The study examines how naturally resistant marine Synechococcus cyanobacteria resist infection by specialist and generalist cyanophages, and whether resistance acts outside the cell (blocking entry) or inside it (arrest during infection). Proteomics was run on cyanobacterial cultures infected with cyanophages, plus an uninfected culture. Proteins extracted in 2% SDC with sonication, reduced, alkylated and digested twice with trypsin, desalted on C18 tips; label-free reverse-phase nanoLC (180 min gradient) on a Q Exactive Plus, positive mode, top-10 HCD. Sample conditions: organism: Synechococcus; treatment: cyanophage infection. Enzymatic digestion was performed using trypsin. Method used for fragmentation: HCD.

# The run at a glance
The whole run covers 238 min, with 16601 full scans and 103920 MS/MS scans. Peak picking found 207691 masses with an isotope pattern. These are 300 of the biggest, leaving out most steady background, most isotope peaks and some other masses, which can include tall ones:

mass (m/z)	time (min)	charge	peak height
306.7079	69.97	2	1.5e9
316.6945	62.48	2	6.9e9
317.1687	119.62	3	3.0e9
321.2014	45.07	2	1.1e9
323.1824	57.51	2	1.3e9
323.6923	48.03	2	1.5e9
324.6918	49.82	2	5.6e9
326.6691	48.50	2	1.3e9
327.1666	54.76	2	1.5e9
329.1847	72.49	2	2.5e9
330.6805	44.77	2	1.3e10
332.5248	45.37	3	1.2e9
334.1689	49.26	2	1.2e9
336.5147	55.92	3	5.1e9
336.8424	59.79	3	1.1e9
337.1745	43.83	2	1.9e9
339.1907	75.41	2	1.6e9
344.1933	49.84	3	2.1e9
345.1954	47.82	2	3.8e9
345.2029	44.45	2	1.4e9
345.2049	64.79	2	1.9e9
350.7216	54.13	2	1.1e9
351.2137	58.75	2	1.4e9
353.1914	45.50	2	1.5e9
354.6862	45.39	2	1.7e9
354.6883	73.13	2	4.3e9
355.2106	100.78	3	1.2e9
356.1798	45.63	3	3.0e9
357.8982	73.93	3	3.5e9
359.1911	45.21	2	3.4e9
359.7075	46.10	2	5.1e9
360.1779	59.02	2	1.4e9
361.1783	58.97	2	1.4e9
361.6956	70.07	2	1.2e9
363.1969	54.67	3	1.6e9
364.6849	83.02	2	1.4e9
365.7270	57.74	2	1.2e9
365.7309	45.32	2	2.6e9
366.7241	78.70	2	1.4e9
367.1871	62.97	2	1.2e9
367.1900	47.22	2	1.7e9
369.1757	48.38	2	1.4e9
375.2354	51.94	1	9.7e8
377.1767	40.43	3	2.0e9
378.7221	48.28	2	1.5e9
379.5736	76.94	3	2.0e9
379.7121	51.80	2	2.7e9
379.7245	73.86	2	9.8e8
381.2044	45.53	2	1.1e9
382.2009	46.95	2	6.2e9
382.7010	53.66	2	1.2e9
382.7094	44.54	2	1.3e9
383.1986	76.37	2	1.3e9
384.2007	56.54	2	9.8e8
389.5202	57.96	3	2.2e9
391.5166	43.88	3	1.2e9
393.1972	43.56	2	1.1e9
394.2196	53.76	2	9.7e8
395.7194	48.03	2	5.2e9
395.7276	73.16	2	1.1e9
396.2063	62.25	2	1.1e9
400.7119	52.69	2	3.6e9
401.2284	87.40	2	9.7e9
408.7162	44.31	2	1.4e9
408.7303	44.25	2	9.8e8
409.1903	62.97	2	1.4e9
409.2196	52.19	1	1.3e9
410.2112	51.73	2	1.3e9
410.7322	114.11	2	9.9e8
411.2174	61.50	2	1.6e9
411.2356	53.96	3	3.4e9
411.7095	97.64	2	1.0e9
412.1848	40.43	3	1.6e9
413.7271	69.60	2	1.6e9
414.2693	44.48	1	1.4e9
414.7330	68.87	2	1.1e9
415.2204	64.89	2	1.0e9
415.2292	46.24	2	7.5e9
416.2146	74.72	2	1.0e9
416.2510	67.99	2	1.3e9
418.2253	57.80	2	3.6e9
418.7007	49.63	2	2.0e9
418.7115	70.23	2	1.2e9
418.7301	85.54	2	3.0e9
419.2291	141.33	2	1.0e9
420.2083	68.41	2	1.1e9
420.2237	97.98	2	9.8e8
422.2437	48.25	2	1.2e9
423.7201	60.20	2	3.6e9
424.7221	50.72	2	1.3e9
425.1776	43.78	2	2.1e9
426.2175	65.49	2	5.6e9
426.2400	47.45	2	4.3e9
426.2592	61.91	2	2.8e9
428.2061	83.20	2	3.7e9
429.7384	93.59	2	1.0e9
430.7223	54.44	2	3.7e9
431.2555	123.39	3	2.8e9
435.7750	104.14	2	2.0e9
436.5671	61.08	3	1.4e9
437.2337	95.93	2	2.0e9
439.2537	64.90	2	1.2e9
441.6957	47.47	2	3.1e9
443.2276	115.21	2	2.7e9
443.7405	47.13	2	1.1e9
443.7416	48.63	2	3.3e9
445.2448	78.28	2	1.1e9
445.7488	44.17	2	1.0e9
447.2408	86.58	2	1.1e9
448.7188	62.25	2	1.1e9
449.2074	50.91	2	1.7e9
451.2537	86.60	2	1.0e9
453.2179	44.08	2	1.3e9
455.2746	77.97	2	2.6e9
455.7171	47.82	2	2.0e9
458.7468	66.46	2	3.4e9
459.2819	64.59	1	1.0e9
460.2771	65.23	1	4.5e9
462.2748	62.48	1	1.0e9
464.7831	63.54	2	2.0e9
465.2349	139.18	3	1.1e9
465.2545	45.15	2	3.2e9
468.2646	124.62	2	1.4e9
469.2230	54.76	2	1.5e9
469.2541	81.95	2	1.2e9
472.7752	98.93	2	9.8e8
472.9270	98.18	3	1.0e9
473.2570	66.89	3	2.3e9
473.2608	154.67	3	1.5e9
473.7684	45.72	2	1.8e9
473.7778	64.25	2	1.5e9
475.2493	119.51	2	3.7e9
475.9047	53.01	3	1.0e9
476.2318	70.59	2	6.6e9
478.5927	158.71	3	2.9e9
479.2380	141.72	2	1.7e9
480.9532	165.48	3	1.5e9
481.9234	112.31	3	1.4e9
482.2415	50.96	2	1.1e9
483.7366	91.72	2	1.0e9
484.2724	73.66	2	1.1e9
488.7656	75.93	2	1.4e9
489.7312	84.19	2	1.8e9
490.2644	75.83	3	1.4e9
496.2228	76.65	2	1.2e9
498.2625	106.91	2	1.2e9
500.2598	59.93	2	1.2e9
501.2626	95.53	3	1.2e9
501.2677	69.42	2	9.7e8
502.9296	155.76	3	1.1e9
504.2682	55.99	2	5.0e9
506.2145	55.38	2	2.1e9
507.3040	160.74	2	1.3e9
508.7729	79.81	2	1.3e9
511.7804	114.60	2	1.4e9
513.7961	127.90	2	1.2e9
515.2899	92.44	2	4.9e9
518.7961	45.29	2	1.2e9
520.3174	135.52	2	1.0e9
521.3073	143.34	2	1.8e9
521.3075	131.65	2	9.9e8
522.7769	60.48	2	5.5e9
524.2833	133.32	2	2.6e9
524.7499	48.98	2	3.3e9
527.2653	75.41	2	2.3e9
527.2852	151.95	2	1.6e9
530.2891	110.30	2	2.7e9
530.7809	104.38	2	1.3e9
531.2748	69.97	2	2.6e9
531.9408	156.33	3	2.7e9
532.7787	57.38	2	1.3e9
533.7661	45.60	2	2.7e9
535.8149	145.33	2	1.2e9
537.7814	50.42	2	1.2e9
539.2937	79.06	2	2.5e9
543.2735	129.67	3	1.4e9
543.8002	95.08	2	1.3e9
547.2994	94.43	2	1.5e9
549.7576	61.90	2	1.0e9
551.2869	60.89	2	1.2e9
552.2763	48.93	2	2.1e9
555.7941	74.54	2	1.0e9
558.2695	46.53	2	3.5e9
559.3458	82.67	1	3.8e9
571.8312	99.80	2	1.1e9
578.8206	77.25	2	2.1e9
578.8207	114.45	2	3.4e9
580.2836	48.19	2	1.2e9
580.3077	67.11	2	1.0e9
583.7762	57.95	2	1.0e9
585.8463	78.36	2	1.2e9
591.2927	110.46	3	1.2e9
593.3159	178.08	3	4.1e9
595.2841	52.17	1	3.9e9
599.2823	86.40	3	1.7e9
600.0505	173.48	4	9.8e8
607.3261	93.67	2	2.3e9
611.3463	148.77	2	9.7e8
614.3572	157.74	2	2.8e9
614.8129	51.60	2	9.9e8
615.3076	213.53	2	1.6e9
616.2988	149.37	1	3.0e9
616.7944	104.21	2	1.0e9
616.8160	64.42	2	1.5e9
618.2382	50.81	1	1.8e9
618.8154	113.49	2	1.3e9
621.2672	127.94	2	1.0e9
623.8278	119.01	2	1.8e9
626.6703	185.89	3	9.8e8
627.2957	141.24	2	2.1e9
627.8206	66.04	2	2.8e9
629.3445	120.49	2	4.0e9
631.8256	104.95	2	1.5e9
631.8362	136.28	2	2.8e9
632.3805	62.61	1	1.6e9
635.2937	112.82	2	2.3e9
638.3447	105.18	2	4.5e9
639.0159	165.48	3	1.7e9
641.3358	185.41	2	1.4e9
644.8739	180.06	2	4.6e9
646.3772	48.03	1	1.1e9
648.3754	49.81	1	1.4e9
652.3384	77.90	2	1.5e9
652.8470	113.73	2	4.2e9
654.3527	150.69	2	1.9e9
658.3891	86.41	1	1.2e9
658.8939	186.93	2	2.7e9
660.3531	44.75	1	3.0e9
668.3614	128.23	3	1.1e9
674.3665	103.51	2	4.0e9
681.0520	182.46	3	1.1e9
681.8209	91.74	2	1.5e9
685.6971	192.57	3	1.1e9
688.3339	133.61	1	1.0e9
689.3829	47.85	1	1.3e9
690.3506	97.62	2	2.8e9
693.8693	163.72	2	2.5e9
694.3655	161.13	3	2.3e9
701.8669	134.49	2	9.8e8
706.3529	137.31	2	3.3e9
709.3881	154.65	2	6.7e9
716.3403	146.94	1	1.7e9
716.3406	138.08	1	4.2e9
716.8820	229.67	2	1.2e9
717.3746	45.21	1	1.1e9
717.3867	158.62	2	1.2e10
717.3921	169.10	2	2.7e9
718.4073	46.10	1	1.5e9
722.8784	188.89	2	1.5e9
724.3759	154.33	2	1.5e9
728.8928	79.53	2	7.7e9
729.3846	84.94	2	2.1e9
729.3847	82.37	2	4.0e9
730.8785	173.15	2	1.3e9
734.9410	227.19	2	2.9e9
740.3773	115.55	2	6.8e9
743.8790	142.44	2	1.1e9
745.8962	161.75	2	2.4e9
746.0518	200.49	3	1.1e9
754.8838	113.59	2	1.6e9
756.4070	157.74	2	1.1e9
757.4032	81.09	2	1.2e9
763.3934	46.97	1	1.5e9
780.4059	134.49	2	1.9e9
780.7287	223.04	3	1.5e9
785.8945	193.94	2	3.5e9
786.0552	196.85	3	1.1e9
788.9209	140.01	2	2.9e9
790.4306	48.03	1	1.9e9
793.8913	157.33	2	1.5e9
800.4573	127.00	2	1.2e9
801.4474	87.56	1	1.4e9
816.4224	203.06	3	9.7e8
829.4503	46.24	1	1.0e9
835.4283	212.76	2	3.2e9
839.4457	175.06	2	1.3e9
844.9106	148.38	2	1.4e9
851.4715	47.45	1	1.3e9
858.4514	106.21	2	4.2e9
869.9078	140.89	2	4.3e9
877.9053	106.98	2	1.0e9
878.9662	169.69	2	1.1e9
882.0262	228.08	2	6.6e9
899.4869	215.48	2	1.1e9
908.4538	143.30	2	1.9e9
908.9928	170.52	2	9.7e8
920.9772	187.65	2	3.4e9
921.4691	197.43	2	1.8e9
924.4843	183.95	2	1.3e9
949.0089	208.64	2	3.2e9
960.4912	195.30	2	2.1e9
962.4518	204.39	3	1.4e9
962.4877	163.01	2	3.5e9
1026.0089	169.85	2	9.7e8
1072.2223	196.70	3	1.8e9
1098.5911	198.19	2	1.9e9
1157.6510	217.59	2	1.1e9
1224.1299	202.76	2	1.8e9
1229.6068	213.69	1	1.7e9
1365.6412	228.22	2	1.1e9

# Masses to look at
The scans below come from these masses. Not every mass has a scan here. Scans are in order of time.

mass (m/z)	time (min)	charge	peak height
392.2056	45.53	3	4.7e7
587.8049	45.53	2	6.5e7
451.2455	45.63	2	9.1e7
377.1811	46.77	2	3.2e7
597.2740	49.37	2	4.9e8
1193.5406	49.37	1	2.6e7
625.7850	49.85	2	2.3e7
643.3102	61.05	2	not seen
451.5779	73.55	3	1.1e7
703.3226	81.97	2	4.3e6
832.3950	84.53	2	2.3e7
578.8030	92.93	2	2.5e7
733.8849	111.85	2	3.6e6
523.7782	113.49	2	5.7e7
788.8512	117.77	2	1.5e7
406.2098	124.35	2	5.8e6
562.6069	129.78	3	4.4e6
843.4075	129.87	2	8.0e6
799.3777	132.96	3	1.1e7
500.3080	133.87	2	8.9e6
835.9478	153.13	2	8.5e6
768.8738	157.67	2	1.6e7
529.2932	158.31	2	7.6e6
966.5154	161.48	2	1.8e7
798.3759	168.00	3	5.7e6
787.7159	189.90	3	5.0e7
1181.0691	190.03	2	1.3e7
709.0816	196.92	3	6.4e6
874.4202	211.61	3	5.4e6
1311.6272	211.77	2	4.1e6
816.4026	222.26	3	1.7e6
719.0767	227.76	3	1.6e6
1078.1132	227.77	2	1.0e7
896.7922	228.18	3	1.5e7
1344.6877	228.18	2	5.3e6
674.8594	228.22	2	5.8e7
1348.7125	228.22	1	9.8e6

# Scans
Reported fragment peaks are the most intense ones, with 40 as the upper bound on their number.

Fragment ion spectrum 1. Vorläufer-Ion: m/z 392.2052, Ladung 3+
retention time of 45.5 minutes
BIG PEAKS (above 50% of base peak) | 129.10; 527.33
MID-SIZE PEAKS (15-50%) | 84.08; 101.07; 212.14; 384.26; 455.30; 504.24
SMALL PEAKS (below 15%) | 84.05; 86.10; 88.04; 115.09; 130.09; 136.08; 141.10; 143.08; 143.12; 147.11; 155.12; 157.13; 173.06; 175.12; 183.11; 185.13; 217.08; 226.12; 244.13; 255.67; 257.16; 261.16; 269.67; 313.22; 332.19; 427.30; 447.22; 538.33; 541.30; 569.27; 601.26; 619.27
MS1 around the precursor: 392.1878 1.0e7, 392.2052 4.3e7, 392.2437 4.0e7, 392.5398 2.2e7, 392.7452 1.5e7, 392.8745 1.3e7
Candidate: KALAATDGDANK - very likely, 90%
Annotation: y1-H2O at 129.10, K-NH3 immonium at 84.08, y5 at 504.24, b5 at 455.30, b4 at 384.26, L/I immonium at 86.10, y6 at 619.27, y3 at 332.19, y1 at 147.11, D immonium at 88.04, y2 at 261.16, y1-NH3 at 130.09, y4 at 447.22, b6-H2O++ at 269.67, y2-NH3 at 244.13, b3 at 313.22, y6-H2O at 601.26, b2-NH3 at 183.11, b6-H2O at 538.33, a5 at 427.30

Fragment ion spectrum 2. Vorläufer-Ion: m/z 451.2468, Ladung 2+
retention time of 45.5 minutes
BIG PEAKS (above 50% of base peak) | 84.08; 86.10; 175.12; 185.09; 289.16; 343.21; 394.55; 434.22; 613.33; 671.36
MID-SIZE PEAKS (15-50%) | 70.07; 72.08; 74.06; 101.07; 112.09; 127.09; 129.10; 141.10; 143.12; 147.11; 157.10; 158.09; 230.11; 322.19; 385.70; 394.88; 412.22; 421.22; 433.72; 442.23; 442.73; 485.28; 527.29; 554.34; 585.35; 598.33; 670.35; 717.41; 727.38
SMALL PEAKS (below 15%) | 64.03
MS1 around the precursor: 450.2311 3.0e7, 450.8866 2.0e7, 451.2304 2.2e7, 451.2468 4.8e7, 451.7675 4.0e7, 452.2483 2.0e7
Candidate: no confident match

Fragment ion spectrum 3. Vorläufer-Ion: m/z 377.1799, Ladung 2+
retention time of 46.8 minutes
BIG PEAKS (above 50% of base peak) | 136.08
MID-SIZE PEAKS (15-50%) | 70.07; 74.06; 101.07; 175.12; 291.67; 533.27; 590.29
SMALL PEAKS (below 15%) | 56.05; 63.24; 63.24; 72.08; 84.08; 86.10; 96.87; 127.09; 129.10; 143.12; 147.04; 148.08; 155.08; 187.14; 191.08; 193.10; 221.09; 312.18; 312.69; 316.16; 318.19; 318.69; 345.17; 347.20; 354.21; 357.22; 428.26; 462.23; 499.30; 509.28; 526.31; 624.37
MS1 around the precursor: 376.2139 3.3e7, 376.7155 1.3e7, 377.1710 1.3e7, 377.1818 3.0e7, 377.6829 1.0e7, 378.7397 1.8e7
Candidate: YGADTAR - near certain, 99%
Annotation: Y immonium at 136.08, y6 at 590.29, y1 at 175.12, y5 at 533.27, T immonium at 74.06, y3 at 347.20, b2 at 221.09, y4 at 462.23, a2 at 193.10

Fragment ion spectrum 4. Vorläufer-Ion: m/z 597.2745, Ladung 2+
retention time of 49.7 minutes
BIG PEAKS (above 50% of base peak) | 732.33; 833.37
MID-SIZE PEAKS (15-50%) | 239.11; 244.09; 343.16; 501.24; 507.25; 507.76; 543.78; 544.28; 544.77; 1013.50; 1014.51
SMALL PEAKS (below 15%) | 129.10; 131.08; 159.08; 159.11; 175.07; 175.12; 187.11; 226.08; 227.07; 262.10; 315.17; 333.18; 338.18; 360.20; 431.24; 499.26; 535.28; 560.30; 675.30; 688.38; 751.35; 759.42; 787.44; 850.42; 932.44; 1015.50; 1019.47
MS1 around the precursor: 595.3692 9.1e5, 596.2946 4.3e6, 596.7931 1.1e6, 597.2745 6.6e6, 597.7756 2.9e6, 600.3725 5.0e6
Candidate: SSSVTGDEAGAGR - near certain, 99%
Annotation: y9 at 833.37, y8 at 732.33, b3-H2O at 244.09, b4-H2O at 343.16, y1 at 175.12, internal SV-CO at 159.11, b3 at 262.10, b2 at 175.07, y10 at 932.44, y7 at 675.30, y5 at 431.24, y4 at 360.20, internal SV at 187.11, internal TG-CO at 131.08, internal TG at 159.08, y11 at 1019.47

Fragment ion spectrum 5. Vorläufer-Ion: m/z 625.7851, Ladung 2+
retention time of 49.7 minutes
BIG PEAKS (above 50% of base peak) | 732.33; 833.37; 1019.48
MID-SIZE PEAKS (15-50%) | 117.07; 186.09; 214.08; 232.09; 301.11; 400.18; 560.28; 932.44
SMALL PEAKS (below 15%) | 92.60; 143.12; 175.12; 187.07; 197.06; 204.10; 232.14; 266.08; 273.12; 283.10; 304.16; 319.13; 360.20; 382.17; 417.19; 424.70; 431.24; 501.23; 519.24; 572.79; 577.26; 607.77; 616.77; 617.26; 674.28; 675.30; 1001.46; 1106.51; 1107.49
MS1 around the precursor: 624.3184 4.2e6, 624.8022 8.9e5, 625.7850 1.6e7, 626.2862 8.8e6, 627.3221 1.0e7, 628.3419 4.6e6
Compared with scan 4, the neutral mass is about 57.02 Da heavier. The peaks in common include scan 4's y1, y4, y5, y7, y8, y9, y10 and y11. Moved by the same mass: scan 4's b2 to 232.09, b3 to 319.13.
Candidate: [+57.0215]-SSSVTGDEAGAGR - likely, 80%
Annotation: y9 at 833.37, y8 at 732.33, y11 at 1019.48, b3-H2O at 301.11, b2-H2O at 214.08, b2 at 232.09, internal GAG at 186.09, b4-H2O at 400.18, y10 at 932.44, a1 at 117.07, y6 at 560.28, b5-H2O at 501.23, b3 at 319.13, y7 at 675.30, y4 at 360.20, y5 at 431.24, a2 at 204.10, y1 at 175.12, y12 at 1106.51, b5 at 519.24, y2 at 232.14, y9++ at 417.19, precursor-NH3++ at 617.26, y11-H2O at 1001.46

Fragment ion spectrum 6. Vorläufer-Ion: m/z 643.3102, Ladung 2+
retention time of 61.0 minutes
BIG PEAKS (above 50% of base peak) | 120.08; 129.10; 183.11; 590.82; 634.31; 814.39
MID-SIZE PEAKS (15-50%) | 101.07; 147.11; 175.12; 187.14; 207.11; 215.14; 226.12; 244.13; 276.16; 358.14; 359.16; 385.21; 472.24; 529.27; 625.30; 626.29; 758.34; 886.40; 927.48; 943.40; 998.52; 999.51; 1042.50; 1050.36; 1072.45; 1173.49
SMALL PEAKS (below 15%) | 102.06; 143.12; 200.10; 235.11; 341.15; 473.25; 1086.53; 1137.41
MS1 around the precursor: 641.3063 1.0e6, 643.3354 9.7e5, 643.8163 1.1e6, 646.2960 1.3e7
Candidate: QASLQDNPDAAR - very likely, 90%
Annotation: precursor-H2O++ at 634.31, y1 at 175.12, b6-H2O at 625.30, y6-NH3 at 626.29, a1 at 101.07, y7 at 758.34, y5 at 529.27, y8 at 886.40, b2 at 200.10, y10 at 1086.53

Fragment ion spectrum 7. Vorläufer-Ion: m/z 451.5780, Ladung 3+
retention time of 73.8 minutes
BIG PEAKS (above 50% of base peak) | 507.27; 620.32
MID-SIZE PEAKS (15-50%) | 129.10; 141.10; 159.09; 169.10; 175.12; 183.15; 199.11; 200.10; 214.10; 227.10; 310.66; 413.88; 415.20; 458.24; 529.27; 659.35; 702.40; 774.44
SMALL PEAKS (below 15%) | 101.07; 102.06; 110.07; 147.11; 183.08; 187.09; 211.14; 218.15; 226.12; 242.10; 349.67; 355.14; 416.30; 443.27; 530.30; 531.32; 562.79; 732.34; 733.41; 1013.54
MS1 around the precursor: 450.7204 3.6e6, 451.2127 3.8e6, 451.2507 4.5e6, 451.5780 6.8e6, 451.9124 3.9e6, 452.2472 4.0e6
Candidate: LPEPQQEDLRK - near certain, 99%
Annotation: y10++ at 620.32, y8++ at 507.27, y10+++ at 413.88, y1-H2O at 129.10, a2 at 183.15, y1 at 147.11, y9-H2O++ at 562.79, y3 at 416.30, y8 at 1013.54, Q immonium at 101.07, y4 at 531.32, b2 at 211.14, E immonium at 102.06

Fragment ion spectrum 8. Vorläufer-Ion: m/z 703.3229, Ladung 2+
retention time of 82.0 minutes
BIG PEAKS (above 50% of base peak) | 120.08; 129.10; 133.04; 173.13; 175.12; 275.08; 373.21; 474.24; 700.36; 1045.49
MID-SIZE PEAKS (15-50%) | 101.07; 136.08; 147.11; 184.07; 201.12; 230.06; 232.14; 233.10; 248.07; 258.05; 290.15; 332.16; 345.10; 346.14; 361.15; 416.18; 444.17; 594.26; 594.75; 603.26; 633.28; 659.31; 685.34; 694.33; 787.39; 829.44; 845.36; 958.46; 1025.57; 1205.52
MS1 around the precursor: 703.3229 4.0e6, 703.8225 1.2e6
Candidate: SLC[+57.0215]SGNSPDVVDR - near certain, 99%
Annotation: C(cam) immonium at 133.04, y6 at 700.36, y1 at 175.12, y10 at 1045.49, a2 at 173.13, y7 at 787.39, b2 at 201.12, y9 at 958.46, y11++ at 603.26, y11-NH3++ at 594.75, y11 at 1205.52, y2 at 290.15, b3 at 361.15, precursor-H2O++ at 694.33, y11-H2O++ at 594.26

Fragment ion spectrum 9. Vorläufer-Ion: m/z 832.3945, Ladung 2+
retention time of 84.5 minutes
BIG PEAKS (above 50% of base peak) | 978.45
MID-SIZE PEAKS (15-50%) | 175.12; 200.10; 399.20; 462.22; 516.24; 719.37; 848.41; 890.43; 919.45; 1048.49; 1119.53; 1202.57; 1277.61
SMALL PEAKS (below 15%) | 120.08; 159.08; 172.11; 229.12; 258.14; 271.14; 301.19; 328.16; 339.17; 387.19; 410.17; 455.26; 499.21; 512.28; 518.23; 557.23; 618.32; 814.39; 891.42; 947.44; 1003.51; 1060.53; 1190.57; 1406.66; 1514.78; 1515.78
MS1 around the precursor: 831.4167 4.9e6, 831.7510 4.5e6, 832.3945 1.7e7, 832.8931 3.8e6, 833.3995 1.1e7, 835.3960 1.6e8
Candidate: SAVESAAEAETRPSTSA - near certain, 99%
Annotation: y11 at 1119.53, y10-NH3++ at 516.24, y10 at 1048.49, y9 at 919.45, y13 at 1277.61, b12 at 1202.57, y8 at 848.41, y5 at 462.22, y7 at 719.37, y12 at 1190.57, b3 at 258.14, y6 at 618.32, internal VE at 229.12, b2 at 159.08, b4 at 387.19

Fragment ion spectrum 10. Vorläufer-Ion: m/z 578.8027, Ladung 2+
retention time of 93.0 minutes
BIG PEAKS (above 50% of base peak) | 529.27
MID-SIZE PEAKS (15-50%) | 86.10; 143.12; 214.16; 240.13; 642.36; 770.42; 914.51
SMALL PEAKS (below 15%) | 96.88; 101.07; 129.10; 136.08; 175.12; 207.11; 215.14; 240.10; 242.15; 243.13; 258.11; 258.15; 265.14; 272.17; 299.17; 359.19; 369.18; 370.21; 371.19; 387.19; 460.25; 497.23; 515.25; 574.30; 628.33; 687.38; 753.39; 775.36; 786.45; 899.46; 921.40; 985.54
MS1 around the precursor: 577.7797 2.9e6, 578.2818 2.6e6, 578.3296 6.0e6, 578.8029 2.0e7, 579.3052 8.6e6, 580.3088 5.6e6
Candidate: GSLEQIPAADR - near certain, 99%
Annotation: y5 at 529.27, L/I immonium at 86.10, internal QI-CO at 214.16, y7 at 770.42, y6 at 642.36, b3-H2O at 240.13, y8 at 899.46, internal QI at 242.15, y1 at 175.12, internal LE at 243.13, b4 at 387.19, internal LEQ at 371.19, y7-NH3 at 753.39, b3 at 258.15, b4-H2O at 369.18, b5 at 515.25, Q immonium at 101.07, internal EQ at 258.11, b6 at 628.33, y5++ at 265.14, b5-H2O at 497.23, a4 at 359.19, internal EQ-H2O at 240.10, internal LE-CO at 215.14

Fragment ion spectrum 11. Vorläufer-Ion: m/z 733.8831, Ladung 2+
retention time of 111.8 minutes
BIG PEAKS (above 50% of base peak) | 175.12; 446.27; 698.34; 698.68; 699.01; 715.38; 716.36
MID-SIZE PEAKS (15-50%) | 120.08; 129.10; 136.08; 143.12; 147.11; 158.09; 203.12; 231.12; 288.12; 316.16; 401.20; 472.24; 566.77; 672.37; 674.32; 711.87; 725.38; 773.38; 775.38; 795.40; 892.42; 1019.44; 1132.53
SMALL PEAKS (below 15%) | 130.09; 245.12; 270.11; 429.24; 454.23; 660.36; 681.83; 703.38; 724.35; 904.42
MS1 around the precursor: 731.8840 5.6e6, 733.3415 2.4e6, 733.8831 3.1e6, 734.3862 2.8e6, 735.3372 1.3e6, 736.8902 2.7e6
Candidate: TRVVTDFSEVTGR - toss-up, 60%
Annotation: y1 at 175.12, y3-NH3 at 316.16, b6 at 672.37, y7 at 795.40, F immonium at 120.08, y1-NH3 at 158.09, precursor-NH3++ at 725.38, y8-H2O at 892.42

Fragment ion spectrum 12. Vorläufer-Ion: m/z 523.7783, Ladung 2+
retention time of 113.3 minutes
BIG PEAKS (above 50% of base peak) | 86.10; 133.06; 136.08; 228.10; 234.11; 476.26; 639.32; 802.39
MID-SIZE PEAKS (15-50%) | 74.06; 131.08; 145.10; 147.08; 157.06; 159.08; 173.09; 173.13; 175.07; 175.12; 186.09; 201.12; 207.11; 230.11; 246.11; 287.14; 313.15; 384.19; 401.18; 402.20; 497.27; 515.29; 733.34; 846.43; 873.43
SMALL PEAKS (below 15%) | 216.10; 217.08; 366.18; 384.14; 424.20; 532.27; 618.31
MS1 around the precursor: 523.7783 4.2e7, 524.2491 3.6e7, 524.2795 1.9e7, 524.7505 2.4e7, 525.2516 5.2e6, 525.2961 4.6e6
Candidate: SAATALIGQTN - near certain, 99%
Annotation: y2 at 234.11, L/I immonium at 86.10, y1 at 133.06, b2 at 159.08, b5-H2O at 384.19, b6-H2O at 497.27, y4-H2O at 401.18, a2 at 131.08, b6 at 515.29, T immonium at 74.06, b3 at 230.11, internal GQT at 287.14, b4-H2O at 313.15, y5 at 532.27, y2-H2O at 216.10, y2-NH3 at 217.08

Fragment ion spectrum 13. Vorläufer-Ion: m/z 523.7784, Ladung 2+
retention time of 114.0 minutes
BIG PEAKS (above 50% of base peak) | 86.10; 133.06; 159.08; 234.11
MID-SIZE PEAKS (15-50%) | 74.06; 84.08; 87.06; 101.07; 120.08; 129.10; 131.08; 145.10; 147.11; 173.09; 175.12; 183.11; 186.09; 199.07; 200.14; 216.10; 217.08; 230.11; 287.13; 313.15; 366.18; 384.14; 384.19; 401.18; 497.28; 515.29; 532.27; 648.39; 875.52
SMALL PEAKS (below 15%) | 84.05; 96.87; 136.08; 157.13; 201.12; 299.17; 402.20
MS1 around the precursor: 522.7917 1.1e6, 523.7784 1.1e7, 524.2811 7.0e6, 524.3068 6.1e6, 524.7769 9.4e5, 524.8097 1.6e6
The same precursor as scan 12. The peaks in common include scan 12's b2, b3, b6, y1, y2 and y5.
Candidate: SAATALIGQTN - near certain, 99%
Annotation: L/I immonium at 86.10, y2 at 234.11, y1 at 133.06, b2 at 159.08, internal AT-CO at 145.10, b5-H2O at 384.19, b6-H2O at 497.28, internal AT at 173.09, y4-H2O at 401.18, a2 at 131.08, internal GQT at 287.13, b6 at 515.29, T immonium at 74.06, internal GQ at 186.09, N immonium at 87.06, Q immonium at 101.07, b3 at 230.11, b4-H2O at 313.15, y2-H2O at 216.10, y2-NH3 at 217.08, y5 at 532.27, b5 at 402.20, Q-NH3 immonium at 84.05, internal IGQ at 299.17

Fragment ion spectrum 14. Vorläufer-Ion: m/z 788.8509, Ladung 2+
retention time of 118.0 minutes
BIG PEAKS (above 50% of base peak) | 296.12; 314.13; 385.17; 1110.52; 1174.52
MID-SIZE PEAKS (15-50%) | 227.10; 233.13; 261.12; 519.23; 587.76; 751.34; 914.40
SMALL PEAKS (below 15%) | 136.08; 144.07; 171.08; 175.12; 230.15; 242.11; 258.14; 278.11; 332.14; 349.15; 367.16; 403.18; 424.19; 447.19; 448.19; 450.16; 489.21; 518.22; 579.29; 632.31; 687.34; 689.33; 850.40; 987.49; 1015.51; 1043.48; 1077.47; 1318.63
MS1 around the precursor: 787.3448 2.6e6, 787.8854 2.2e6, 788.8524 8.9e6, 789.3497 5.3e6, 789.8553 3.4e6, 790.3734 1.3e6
Candidate: [+42.0106]-TTSAPYYGDSAVM[+15.9949]R - near certain, 99%
Annotation: y10 at 1174.52, b3-H2O at 314.13, y10-CH4SO at 1110.52, b4-H2O at 385.17, y10++ at 587.76, y8 at 914.40, y7 at 751.34, internal PY at 261.12, b2-H2O at 227.10, internal PY-CO at 233.13, y5 at 579.29, b3 at 332.14, Y immonium at 136.08, y7-CH4SO at 687.34, y9 at 1077.47, b4 at 403.18, y1 at 175.12, y8-CH4SO at 850.40, internal PYY at 424.19, internal SAV at 258.14, b1 at 144.07

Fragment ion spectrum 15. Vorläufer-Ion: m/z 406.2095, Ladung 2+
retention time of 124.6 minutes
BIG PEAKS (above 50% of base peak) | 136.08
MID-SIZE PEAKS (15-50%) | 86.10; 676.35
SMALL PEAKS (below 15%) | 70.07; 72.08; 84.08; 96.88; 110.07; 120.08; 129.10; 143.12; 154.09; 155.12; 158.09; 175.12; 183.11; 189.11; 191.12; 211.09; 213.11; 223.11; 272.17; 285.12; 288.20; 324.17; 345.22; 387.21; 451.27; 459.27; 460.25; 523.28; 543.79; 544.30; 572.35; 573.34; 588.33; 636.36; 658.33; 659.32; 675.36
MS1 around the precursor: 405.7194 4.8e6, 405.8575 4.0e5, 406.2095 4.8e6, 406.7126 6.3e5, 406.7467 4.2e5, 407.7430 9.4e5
Candidate: unidentified

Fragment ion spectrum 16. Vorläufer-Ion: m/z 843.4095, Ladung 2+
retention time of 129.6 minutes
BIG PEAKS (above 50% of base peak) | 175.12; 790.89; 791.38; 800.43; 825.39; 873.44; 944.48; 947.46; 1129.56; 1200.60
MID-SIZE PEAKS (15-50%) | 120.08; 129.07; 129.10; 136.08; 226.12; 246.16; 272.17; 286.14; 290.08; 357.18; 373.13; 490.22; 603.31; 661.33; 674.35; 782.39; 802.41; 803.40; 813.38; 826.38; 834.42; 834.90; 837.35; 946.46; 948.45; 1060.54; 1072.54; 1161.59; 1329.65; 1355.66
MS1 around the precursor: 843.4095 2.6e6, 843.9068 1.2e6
Candidate: LDGAEAGQAAQALDEAR - near certain, 99%
Annotation: y11 at 1129.56, y9 at 944.48, y12 at 1200.60, y1 at 175.12, y8 at 873.44, y10 at 1072.54, y6 at 674.35, b3 at 286.14, y7 at 802.41, b4 at 357.18, y13 at 1329.65, y2 at 246.16, precursor-NH3++ at 834.90, internal GA at 129.07, y5 at 603.31, b9 at 813.38, internal DGAE at 373.13

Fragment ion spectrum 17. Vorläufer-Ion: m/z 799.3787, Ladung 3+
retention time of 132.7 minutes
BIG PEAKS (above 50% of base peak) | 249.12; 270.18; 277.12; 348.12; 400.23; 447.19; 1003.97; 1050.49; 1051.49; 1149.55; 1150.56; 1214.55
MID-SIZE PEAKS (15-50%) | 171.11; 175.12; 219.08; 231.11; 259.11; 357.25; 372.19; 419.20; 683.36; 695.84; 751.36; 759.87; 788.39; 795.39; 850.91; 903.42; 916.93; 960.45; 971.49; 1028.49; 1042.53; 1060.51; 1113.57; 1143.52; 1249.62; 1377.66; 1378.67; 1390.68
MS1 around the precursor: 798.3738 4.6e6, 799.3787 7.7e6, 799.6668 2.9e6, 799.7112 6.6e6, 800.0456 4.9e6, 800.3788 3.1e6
Candidate: EFLSSDQAQGGYAAANHEYPLK - near certain, 99%
Annotation: a2 at 249.12, b2 at 277.12, y19++ at 1003.97, y3 at 357.25, y18++ at 960.45, y15++ at 795.39, y13 at 1390.68, y8 at 971.49, y14-NH3++ at 751.36, y20++ at 1060.51, y10 at 1113.57, y13++ at 695.84, y9 at 1042.53, y14++ at 759.87, y17++ at 916.93, b3-H2O at 372.19, b2-H2O at 259.11, y16-NH3++ at 850.91

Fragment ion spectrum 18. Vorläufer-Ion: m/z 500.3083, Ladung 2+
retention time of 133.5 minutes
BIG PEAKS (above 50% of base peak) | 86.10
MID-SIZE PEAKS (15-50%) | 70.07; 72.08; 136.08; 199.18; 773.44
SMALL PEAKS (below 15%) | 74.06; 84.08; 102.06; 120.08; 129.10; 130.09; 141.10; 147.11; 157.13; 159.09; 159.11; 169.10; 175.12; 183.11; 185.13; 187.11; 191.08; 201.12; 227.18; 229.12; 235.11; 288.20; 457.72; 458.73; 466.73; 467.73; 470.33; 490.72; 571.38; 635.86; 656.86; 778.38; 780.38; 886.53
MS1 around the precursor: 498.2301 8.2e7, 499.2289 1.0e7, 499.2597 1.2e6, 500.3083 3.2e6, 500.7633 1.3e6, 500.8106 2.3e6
Candidate: LLSDTPLLK - near certain, 99%
Annotation: L/I immonium at 86.10, a2 at 199.18, y7 at 773.44, P immonium at 70.07, b2 at 227.18, y1-H2O at 129.10, T immonium at 74.06, y1 at 147.11, K-NH3 immonium at 84.08, internal LS at 201.12, y4 at 470.33, y1-NH3 at 130.09, y5 at 571.38, y8 at 886.53, internal LS-H2O at 183.11

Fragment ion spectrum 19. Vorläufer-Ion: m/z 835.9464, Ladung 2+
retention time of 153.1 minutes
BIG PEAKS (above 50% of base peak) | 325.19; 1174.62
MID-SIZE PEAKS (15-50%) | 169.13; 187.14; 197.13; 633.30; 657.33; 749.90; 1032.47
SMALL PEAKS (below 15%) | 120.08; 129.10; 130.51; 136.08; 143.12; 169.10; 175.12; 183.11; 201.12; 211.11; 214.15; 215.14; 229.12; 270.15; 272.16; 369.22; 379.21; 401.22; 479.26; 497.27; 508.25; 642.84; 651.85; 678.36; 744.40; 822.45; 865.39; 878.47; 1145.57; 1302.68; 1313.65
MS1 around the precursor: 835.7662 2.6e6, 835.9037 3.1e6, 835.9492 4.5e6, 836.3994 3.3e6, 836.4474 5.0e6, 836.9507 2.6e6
Candidate: TAPVQPAQSLGIEGFR - near certain, 99%
Annotation: y11 at 1174.62, internal PVQ at 325.19, y14++ at 749.90, internal PV at 197.13, internal PV-CO at 169.13, y12-H2O++ at 642.84, internal SL at 201.12, y12 at 1302.68, y8 at 878.47, y1 at 175.12, internal AP at 169.10, y6 at 678.36, F immonium at 120.08, b3 at 270.15, y12++ at 651.85, b5 at 497.27, b5-H2O at 479.26, internal SL-H2O at 183.11, y4 at 508.25, y3 at 379.21, b4 at 369.22

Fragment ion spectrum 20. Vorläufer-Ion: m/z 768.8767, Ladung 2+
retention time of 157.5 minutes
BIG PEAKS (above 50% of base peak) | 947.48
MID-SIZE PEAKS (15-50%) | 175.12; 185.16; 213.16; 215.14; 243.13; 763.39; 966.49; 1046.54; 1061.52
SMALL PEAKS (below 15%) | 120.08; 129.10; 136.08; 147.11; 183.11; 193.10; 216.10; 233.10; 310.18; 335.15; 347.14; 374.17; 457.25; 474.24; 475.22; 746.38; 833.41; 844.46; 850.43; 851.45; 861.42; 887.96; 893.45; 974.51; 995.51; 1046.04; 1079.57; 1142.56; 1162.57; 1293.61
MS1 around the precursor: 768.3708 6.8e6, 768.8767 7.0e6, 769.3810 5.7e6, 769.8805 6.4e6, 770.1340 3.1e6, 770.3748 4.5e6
Candidate: LEMTNPSPFALC[+57.0215]R at M+1 - near certain, 99%
Annotation: y8 at 947.48, b2 at 243.13, y6 at 763.39, y9 at 1061.52, a2 at 215.14, y1 at 175.12, y10 at 1162.57, y7 at 850.43, F immonium at 120.08, internal TN at 216.10, internal MTN at 347.14, y2 at 335.15, b4 at 475.22, internal MT at 233.10, y11 at 1293.61, y8++ at 474.24, b3 at 374.17

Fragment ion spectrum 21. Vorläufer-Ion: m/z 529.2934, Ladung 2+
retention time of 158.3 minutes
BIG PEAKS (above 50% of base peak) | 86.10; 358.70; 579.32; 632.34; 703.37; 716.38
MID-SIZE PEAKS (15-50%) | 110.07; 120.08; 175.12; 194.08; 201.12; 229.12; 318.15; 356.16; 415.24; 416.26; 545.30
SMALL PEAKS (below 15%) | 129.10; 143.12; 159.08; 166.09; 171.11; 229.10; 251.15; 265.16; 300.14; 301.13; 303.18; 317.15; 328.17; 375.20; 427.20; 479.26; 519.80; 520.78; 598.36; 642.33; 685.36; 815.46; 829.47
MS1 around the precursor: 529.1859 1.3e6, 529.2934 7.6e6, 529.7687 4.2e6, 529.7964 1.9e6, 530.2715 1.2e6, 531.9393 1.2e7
Candidate: DLIHYLAGR - near certain, 99%
Annotation: L/I immonium at 86.10, y6++ at 358.70, y5 at 579.32, y6 at 716.38, H immonium at 110.07, a2 at 201.12, b2 at 229.12, y1 at 175.12, y7++ at 415.24, y4 at 416.26, b4 at 479.26, y7 at 829.47, y3 at 303.18, internal IH at 251.15, internal HY at 301.13, precursor-NH3++ at 520.78, b5 at 642.33

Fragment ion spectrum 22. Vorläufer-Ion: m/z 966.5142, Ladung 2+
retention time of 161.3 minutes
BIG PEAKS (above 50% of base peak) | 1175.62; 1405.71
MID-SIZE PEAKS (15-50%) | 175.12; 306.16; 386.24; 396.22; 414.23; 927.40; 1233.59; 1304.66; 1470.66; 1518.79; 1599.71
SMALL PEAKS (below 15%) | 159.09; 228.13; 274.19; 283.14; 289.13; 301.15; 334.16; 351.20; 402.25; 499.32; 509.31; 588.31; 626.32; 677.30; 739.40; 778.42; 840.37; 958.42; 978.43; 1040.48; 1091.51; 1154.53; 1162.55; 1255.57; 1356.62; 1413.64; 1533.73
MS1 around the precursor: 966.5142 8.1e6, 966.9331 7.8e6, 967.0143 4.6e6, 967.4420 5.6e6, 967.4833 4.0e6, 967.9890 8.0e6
Candidate: SVGGIITEPNSVNYVNLR - very likely, 90%
Annotation: y10 at 1175.62, y12 at 1405.71, y13 at 1518.79, b5-H2O at 396.22, y11 at 1304.66, b5 at 414.23, a5 at 386.24, y1 at 175.12, b4 at 301.15, y6 at 778.42, internal NL at 228.13, y10++ at 588.31, b4-H2O at 283.14, b6-H2O at 509.31, y3 at 402.25, b8-H2O at 739.40

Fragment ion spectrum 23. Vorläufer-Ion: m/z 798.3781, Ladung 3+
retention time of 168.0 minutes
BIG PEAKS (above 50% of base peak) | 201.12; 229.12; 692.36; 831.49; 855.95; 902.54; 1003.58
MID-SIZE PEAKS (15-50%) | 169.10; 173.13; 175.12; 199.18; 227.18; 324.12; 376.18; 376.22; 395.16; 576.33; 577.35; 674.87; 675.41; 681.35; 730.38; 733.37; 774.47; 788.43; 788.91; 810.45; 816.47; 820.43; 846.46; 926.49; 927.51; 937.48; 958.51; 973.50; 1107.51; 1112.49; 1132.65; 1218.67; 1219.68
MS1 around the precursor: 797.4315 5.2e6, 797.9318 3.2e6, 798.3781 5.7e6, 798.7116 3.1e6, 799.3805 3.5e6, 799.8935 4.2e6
Candidate: YKIEYIVEDGASDW[+31.9898]PTFAEK - long shot, 35%
Annotation: y6 at 692.36, b6 at 810.45, y9 at 1112.49

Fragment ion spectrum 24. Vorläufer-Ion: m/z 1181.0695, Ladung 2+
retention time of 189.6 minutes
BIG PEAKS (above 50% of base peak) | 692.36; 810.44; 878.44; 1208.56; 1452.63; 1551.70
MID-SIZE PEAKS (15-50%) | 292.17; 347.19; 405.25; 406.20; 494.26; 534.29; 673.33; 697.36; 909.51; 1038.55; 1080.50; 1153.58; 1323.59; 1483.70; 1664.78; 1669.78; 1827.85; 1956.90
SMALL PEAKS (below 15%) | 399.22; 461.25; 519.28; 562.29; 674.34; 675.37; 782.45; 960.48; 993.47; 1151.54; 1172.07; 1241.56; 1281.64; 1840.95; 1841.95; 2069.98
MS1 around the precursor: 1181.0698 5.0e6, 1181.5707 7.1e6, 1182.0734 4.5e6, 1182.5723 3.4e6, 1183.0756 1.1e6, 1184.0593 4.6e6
Candidate: YKIEYIVEDGASDWPTFAEK - near certain, 99%
Annotation: y6 at 692.36, y14 at 1551.70, y7 at 878.44, y13 at 1452.63, b6 at 810.44, y11 at 1208.56, y12 at 1323.59, b7 at 909.51, b2 at 292.17, b5 at 697.36, y15 at 1664.78, y9 at 1080.50, b4 at 534.29, b9 at 1153.58, b3 at 405.25, y16 at 1827.85, b14 at 1669.78, y3 at 347.19, internal IEY at 406.20, b13 at 1483.70, b8 at 1038.55, y17 at 1956.90, y4 at 494.26, precursor-H2O++ at 1172.07, y18 at 2069.98, b11 at 1281.64, a6 at 782.45, internal IEYI at 519.28, y8 at 993.47, y10 at 1151.54

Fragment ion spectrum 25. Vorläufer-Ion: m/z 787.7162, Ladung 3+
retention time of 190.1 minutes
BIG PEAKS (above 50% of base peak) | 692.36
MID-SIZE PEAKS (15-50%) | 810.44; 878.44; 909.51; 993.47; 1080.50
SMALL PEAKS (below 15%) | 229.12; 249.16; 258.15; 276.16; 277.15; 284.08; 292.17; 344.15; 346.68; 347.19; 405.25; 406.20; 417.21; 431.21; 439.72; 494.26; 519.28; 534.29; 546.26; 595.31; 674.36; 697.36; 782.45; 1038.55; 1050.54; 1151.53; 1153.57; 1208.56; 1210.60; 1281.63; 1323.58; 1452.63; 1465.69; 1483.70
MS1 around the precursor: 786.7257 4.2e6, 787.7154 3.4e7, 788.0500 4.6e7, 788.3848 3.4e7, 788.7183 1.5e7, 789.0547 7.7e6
The same neutral mass as scan 24, in a different charge state. Recurring here: that scan's y6, y7, y8, y9, y10, y11, y12 and y13.
Candidate: YKIEYIVEDGASDWPTFAEK - near certain, 99%
Annotation: y6 at 692.36, y7 at 878.44, y9 at 1080.50, b6 at 810.44, y8 at 993.47, b7 at 909.51, y3 at 347.19, b5 at 697.36, y4 at 494.26, b13 at 1483.70, y6++ at 346.68, b10 at 1210.60, y11 at 1208.56, b2 at 292.17, y5 at 595.31, y12 at 1323.58, internal IEY at 406.20, b4 at 534.29, y7++ at 439.72, b11 at 1281.63, internal PTFAE at 546.26, y10 at 1151.53, b8 at 1038.55, b9 at 1153.57, y6-H2O at 674.36, y2 at 276.16, y7-NH3++ at 431.21, internal VE at 229.12, b3 at 405.25, internal YI at 277.15, internal IEYI at 519.28, y2-H2O at 258.15, internal VED at 344.15, y13 at 1452.63, internal PTFA at 417.21, b13-H2O at 1465.69

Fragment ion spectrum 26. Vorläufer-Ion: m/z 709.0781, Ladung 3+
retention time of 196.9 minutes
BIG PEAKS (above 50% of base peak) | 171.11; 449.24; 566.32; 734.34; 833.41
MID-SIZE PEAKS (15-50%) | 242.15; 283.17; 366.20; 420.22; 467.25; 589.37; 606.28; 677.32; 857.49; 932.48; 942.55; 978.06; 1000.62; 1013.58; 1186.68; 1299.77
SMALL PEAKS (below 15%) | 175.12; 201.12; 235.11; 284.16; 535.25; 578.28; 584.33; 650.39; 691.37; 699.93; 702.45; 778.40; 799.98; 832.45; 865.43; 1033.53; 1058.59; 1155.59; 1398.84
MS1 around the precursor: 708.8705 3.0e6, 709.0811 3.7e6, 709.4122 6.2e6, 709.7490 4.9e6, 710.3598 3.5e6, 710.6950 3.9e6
Candidate: VAAGLDSLVLGEGQILSQVKK - near certain, 99%
Annotation: b2 at 171.11, y11 at 1186.68, y19++ at 978.06, y12 at 1299.77, y16++ at 857.49, y18++ at 942.55, b3 at 242.15, y20++ at 1013.58, y5 at 589.37, y9 at 1000.62, y6 at 702.45, y12++ at 650.39, y15++ at 799.98, y13 at 1398.84

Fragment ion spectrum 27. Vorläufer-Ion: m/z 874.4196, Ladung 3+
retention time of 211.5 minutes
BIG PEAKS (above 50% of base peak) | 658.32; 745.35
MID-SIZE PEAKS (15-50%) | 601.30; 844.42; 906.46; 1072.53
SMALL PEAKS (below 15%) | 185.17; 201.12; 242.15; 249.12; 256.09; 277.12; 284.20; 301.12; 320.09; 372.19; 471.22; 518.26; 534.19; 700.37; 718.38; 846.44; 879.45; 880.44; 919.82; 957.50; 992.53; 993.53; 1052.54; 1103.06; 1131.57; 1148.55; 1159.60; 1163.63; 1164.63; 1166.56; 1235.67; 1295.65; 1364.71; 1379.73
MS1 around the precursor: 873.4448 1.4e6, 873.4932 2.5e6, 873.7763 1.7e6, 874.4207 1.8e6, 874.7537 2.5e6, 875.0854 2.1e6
Candidate: EFLQSIQDGLGM[+15.9949]DVDLVSGPEEAR - very likely, 90%
Annotation: y7 at 745.35, y6 at 658.32, y8 at 844.42, y10 at 1072.53, y5 at 601.30, y9 at 957.50, b2 at 277.12, b6-H2O at 700.37, internal LQ at 242.15, b10 at 1131.57, b7 at 846.44, internal GM[+15.9949]D at 320.09, b6 at 718.38, b4 at 518.26, internal QDG at 301.12, a2 at 249.12, b3-H2O at 372.19, internal SI at 201.12

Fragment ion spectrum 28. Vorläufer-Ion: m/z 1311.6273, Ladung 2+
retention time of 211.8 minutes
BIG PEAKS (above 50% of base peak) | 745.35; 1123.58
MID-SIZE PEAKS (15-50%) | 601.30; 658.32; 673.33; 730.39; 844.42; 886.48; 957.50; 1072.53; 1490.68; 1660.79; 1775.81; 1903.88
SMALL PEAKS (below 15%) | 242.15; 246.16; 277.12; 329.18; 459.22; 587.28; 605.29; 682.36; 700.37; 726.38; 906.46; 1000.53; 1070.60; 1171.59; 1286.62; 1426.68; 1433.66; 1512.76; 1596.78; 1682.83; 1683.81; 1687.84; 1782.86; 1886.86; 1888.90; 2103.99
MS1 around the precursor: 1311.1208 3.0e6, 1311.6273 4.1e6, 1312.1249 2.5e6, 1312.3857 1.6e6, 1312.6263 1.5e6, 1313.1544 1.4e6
Candidate: EFLQSIQDGLGM[+15.9949]DVDLVSGPEEAR at M+1 - near certain, 99%
Annotation: y7 at 745.35, y6 at 658.32, y14 at 1490.68, y8 at 844.42, y10 at 1072.53, y16 at 1660.79, y9 at 957.50, y17 at 1775.81, y18 at 1903.88, y5 at 601.30, b5-H2O at 587.28, y12 at 1286.62, y11 at 1171.59, y14-CH4SO at 1426.68, y18-NH3 at 1886.86, y16-CH4SO at 1596.78, y2 at 246.16, b2 at 277.12, b5 at 605.29, b6-H2O at 700.37, internal LQS at 329.18, internal LQ at 242.15, y20 at 2103.99, y13 at 1433.66

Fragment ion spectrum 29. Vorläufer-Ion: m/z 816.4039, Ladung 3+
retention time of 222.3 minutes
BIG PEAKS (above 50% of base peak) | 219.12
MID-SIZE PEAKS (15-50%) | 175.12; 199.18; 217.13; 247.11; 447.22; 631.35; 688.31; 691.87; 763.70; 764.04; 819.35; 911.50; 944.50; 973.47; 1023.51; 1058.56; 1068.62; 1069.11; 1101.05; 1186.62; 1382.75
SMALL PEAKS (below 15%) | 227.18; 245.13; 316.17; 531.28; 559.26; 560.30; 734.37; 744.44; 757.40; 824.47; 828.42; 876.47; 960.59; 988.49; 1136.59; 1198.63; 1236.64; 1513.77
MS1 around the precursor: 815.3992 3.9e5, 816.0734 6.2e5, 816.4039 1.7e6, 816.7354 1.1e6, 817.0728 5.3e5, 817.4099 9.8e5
Candidate: M[+15.9949]VPFAGWEMPVQFSGLIQEHK - very likely, 90%
Annotation: a2 at 219.12, y19++ at 1101.05, y12 at 1382.75, y9 at 1058.56, y8 at 911.50, internal LI-CO at 199.18, b2 at 247.11, internal PFAGWE at 688.31, y12++ at 691.87, y10 at 1186.62, internal PF-CO at 217.13, y7 at 824.47, y19+++ at 734.37, internal PF at 245.13, internal LI at 227.18, y13++ at 757.40, y13 at 1513.77, a3 at 316.17, internal PFAGW at 559.26

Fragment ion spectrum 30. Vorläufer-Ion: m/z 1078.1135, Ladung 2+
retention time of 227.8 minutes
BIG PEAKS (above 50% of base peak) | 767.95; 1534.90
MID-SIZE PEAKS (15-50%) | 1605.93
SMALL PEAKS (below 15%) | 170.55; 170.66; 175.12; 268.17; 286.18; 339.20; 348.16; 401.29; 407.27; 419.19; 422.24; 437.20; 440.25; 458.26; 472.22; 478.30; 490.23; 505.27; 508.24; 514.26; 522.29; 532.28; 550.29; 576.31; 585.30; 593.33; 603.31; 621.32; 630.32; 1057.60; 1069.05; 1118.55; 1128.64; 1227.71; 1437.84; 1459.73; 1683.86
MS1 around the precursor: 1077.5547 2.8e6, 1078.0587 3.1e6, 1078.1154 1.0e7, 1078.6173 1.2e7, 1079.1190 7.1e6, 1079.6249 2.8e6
Candidate: YTTALAPPLVAGAQTALDLIR - very likely, 90%
Annotation: y15++ at 767.95, y15 at 1534.90, y16 at 1605.93, y11 at 1128.64, b6-H2O at 603.31, y14 at 1437.84, y10 at 1057.60, b6 at 621.32, b4-H2O at 419.19, b5-H2O at 532.28, internal PPLV at 407.27, y3 at 401.29, b4 at 437.20, b5 at 550.29, y12 at 1227.71, b3-H2O at 348.16, internal PPLVA at 478.30, y1 at 175.12, a6 at 593.33, a5 at 522.29, internal TAL at 286.18, internal TAL-H2O at 268.17

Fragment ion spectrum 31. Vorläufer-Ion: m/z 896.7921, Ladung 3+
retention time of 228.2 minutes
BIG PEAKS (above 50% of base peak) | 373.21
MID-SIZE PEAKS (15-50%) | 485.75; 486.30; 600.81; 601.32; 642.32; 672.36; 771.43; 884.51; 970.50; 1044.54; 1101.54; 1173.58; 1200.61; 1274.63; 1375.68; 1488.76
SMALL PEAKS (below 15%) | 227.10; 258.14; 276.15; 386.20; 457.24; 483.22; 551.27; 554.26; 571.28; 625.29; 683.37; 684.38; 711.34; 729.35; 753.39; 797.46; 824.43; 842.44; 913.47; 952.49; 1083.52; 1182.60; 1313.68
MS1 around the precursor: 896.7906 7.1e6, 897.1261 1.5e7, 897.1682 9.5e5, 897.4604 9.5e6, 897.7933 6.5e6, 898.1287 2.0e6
Candidate: SGLQNAASIAGMVLTTEC[+57.0215]IVADLPEK - near certain, 99%
Annotation: y3 at 373.21, y6 at 672.36, y7 at 771.43, y12 at 1375.68, y9 at 1044.54, y4 at 486.30, y11 at 1274.63, b11 at 970.50, y5 at 601.32, y10 at 1173.58, b12 at 1101.54, y13 at 1488.76, b13 at 1200.61, y8 at 884.51, b7 at 642.32, b9-H2O at 824.43, b6 at 571.28, b6-NH3 at 554.26, b9 at 842.44, b3 at 258.14, b7-NH3 at 625.29, b11-H2O at 952.49, internal PE at 227.10, b12-H2O at 1083.52, b10 at 913.47, b4 at 386.20, b8 at 729.35, b5-NH3 at 483.22, b14 at 1313.68, b8-H2O at 711.34, y2 at 276.15, b13-H2O at 1182.60

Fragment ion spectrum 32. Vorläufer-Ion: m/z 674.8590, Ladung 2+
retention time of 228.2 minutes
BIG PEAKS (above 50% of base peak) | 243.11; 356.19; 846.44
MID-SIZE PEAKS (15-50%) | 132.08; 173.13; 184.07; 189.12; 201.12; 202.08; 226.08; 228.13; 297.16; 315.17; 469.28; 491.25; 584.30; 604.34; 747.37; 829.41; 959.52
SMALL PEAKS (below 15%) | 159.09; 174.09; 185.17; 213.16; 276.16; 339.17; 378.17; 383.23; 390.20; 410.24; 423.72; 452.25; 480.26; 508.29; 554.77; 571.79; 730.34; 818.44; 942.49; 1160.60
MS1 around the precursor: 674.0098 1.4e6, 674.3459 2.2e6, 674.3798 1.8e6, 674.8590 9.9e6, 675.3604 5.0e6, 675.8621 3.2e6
Candidate: NQLLDYVINSLG - near certain, 99%
Annotation: b2 at 243.11, b7 at 846.44, b3 at 356.19, internal INS-H2O at 297.16, y2 at 189.12, internal NS-H2O at 184.07, b6 at 747.37, internal IN at 228.13, internal SL at 201.12, internal INS at 315.17, b7-NH3 at 829.41, internal SL-CO at 173.13, internal NS at 202.08, b2-NH3 at 226.08, b5 at 584.30, b8 at 959.52, internal LDYV at 491.25, b4 at 469.28, internal DYV at 378.17, y3 at 276.16, b6-NH3 at 730.34, internal VI at 213.16, b8-NH3 at 942.49, internal VI-CO at 185.17, b3-NH3 at 339.17, b10 at 1160.60, internal NS-CO at 174.09, a7 at 818.44, b4-NH3 at 452.25, y4 at 390.20

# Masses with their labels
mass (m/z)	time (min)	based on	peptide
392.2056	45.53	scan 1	KALAATDGDANK
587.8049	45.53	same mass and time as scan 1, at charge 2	KALAATDGDANK
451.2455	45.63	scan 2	unknown
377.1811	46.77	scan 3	YGADTAR
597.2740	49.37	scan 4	SSSVTGDEAGAGR
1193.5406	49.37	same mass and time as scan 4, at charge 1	SSSVTGDEAGAGR
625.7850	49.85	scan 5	[+57.0215]-SSSVTGDEAGAGR (uncertain)
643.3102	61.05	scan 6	QASLQDNPDAAR
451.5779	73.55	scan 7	LPEPQQEDLRK
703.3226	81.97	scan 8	SLC[+57.0215]SGNSPDVVDR
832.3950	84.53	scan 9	SAVESAAEAETRPSTSA
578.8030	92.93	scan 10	GSLEQIPAADR
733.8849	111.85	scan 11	TRVVTDFSEVTGR (uncertain)
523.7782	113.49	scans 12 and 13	SAATALIGQTN
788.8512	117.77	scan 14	[+42.0106]-TTSAPYYGDSAVM[+15.9949]R
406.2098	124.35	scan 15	unknown
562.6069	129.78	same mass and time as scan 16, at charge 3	LDGAEAGQAAQALDEAR
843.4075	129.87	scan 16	LDGAEAGQAAQALDEAR
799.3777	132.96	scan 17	EFLSSDQAQGGYAAANHEYPLK
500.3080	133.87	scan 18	LLSDTPLLK
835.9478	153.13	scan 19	TAPVQPAQSLGIEGFR
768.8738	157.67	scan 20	LEMTNPSPFALC[+57.0215]R at M+1
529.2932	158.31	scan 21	DLIHYLAGR
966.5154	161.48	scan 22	SVGGIITEPNSVNYVNLR
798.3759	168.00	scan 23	YKIEYIVEDGASDW[+31.9898]PTFAEK (only a guess)
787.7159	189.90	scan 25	YKIEYIVEDGASDWPTFAEK
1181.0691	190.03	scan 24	YKIEYIVEDGASDWPTFAEK
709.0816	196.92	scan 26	VAAGLDSLVLGEGQILSQVKK
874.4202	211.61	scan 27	EFLQSIQDGLGM[+15.9949]DVDLVSGPEEAR
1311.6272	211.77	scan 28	EFLQSIQDGLGM[+15.9949]DVDLVSGPEEAR at M+1
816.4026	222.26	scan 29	M[+15.9949]VPFAGWEMPVQFSGLIQEHK
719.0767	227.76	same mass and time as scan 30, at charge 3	YTTALAPPLVAGAQTALDLIR
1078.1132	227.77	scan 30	YTTALAPPLVAGAQTALDLIR
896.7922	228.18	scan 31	SGLQNAASIAGMVLTTEC[+57.0215]IVADLPEK
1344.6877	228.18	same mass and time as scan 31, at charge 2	SGLQNAASIAGMVLTTEC[+57.0215]IVADLPEK
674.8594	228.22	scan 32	NQLLDYVINSLG
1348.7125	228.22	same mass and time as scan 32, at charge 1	NQLLDYVINSLG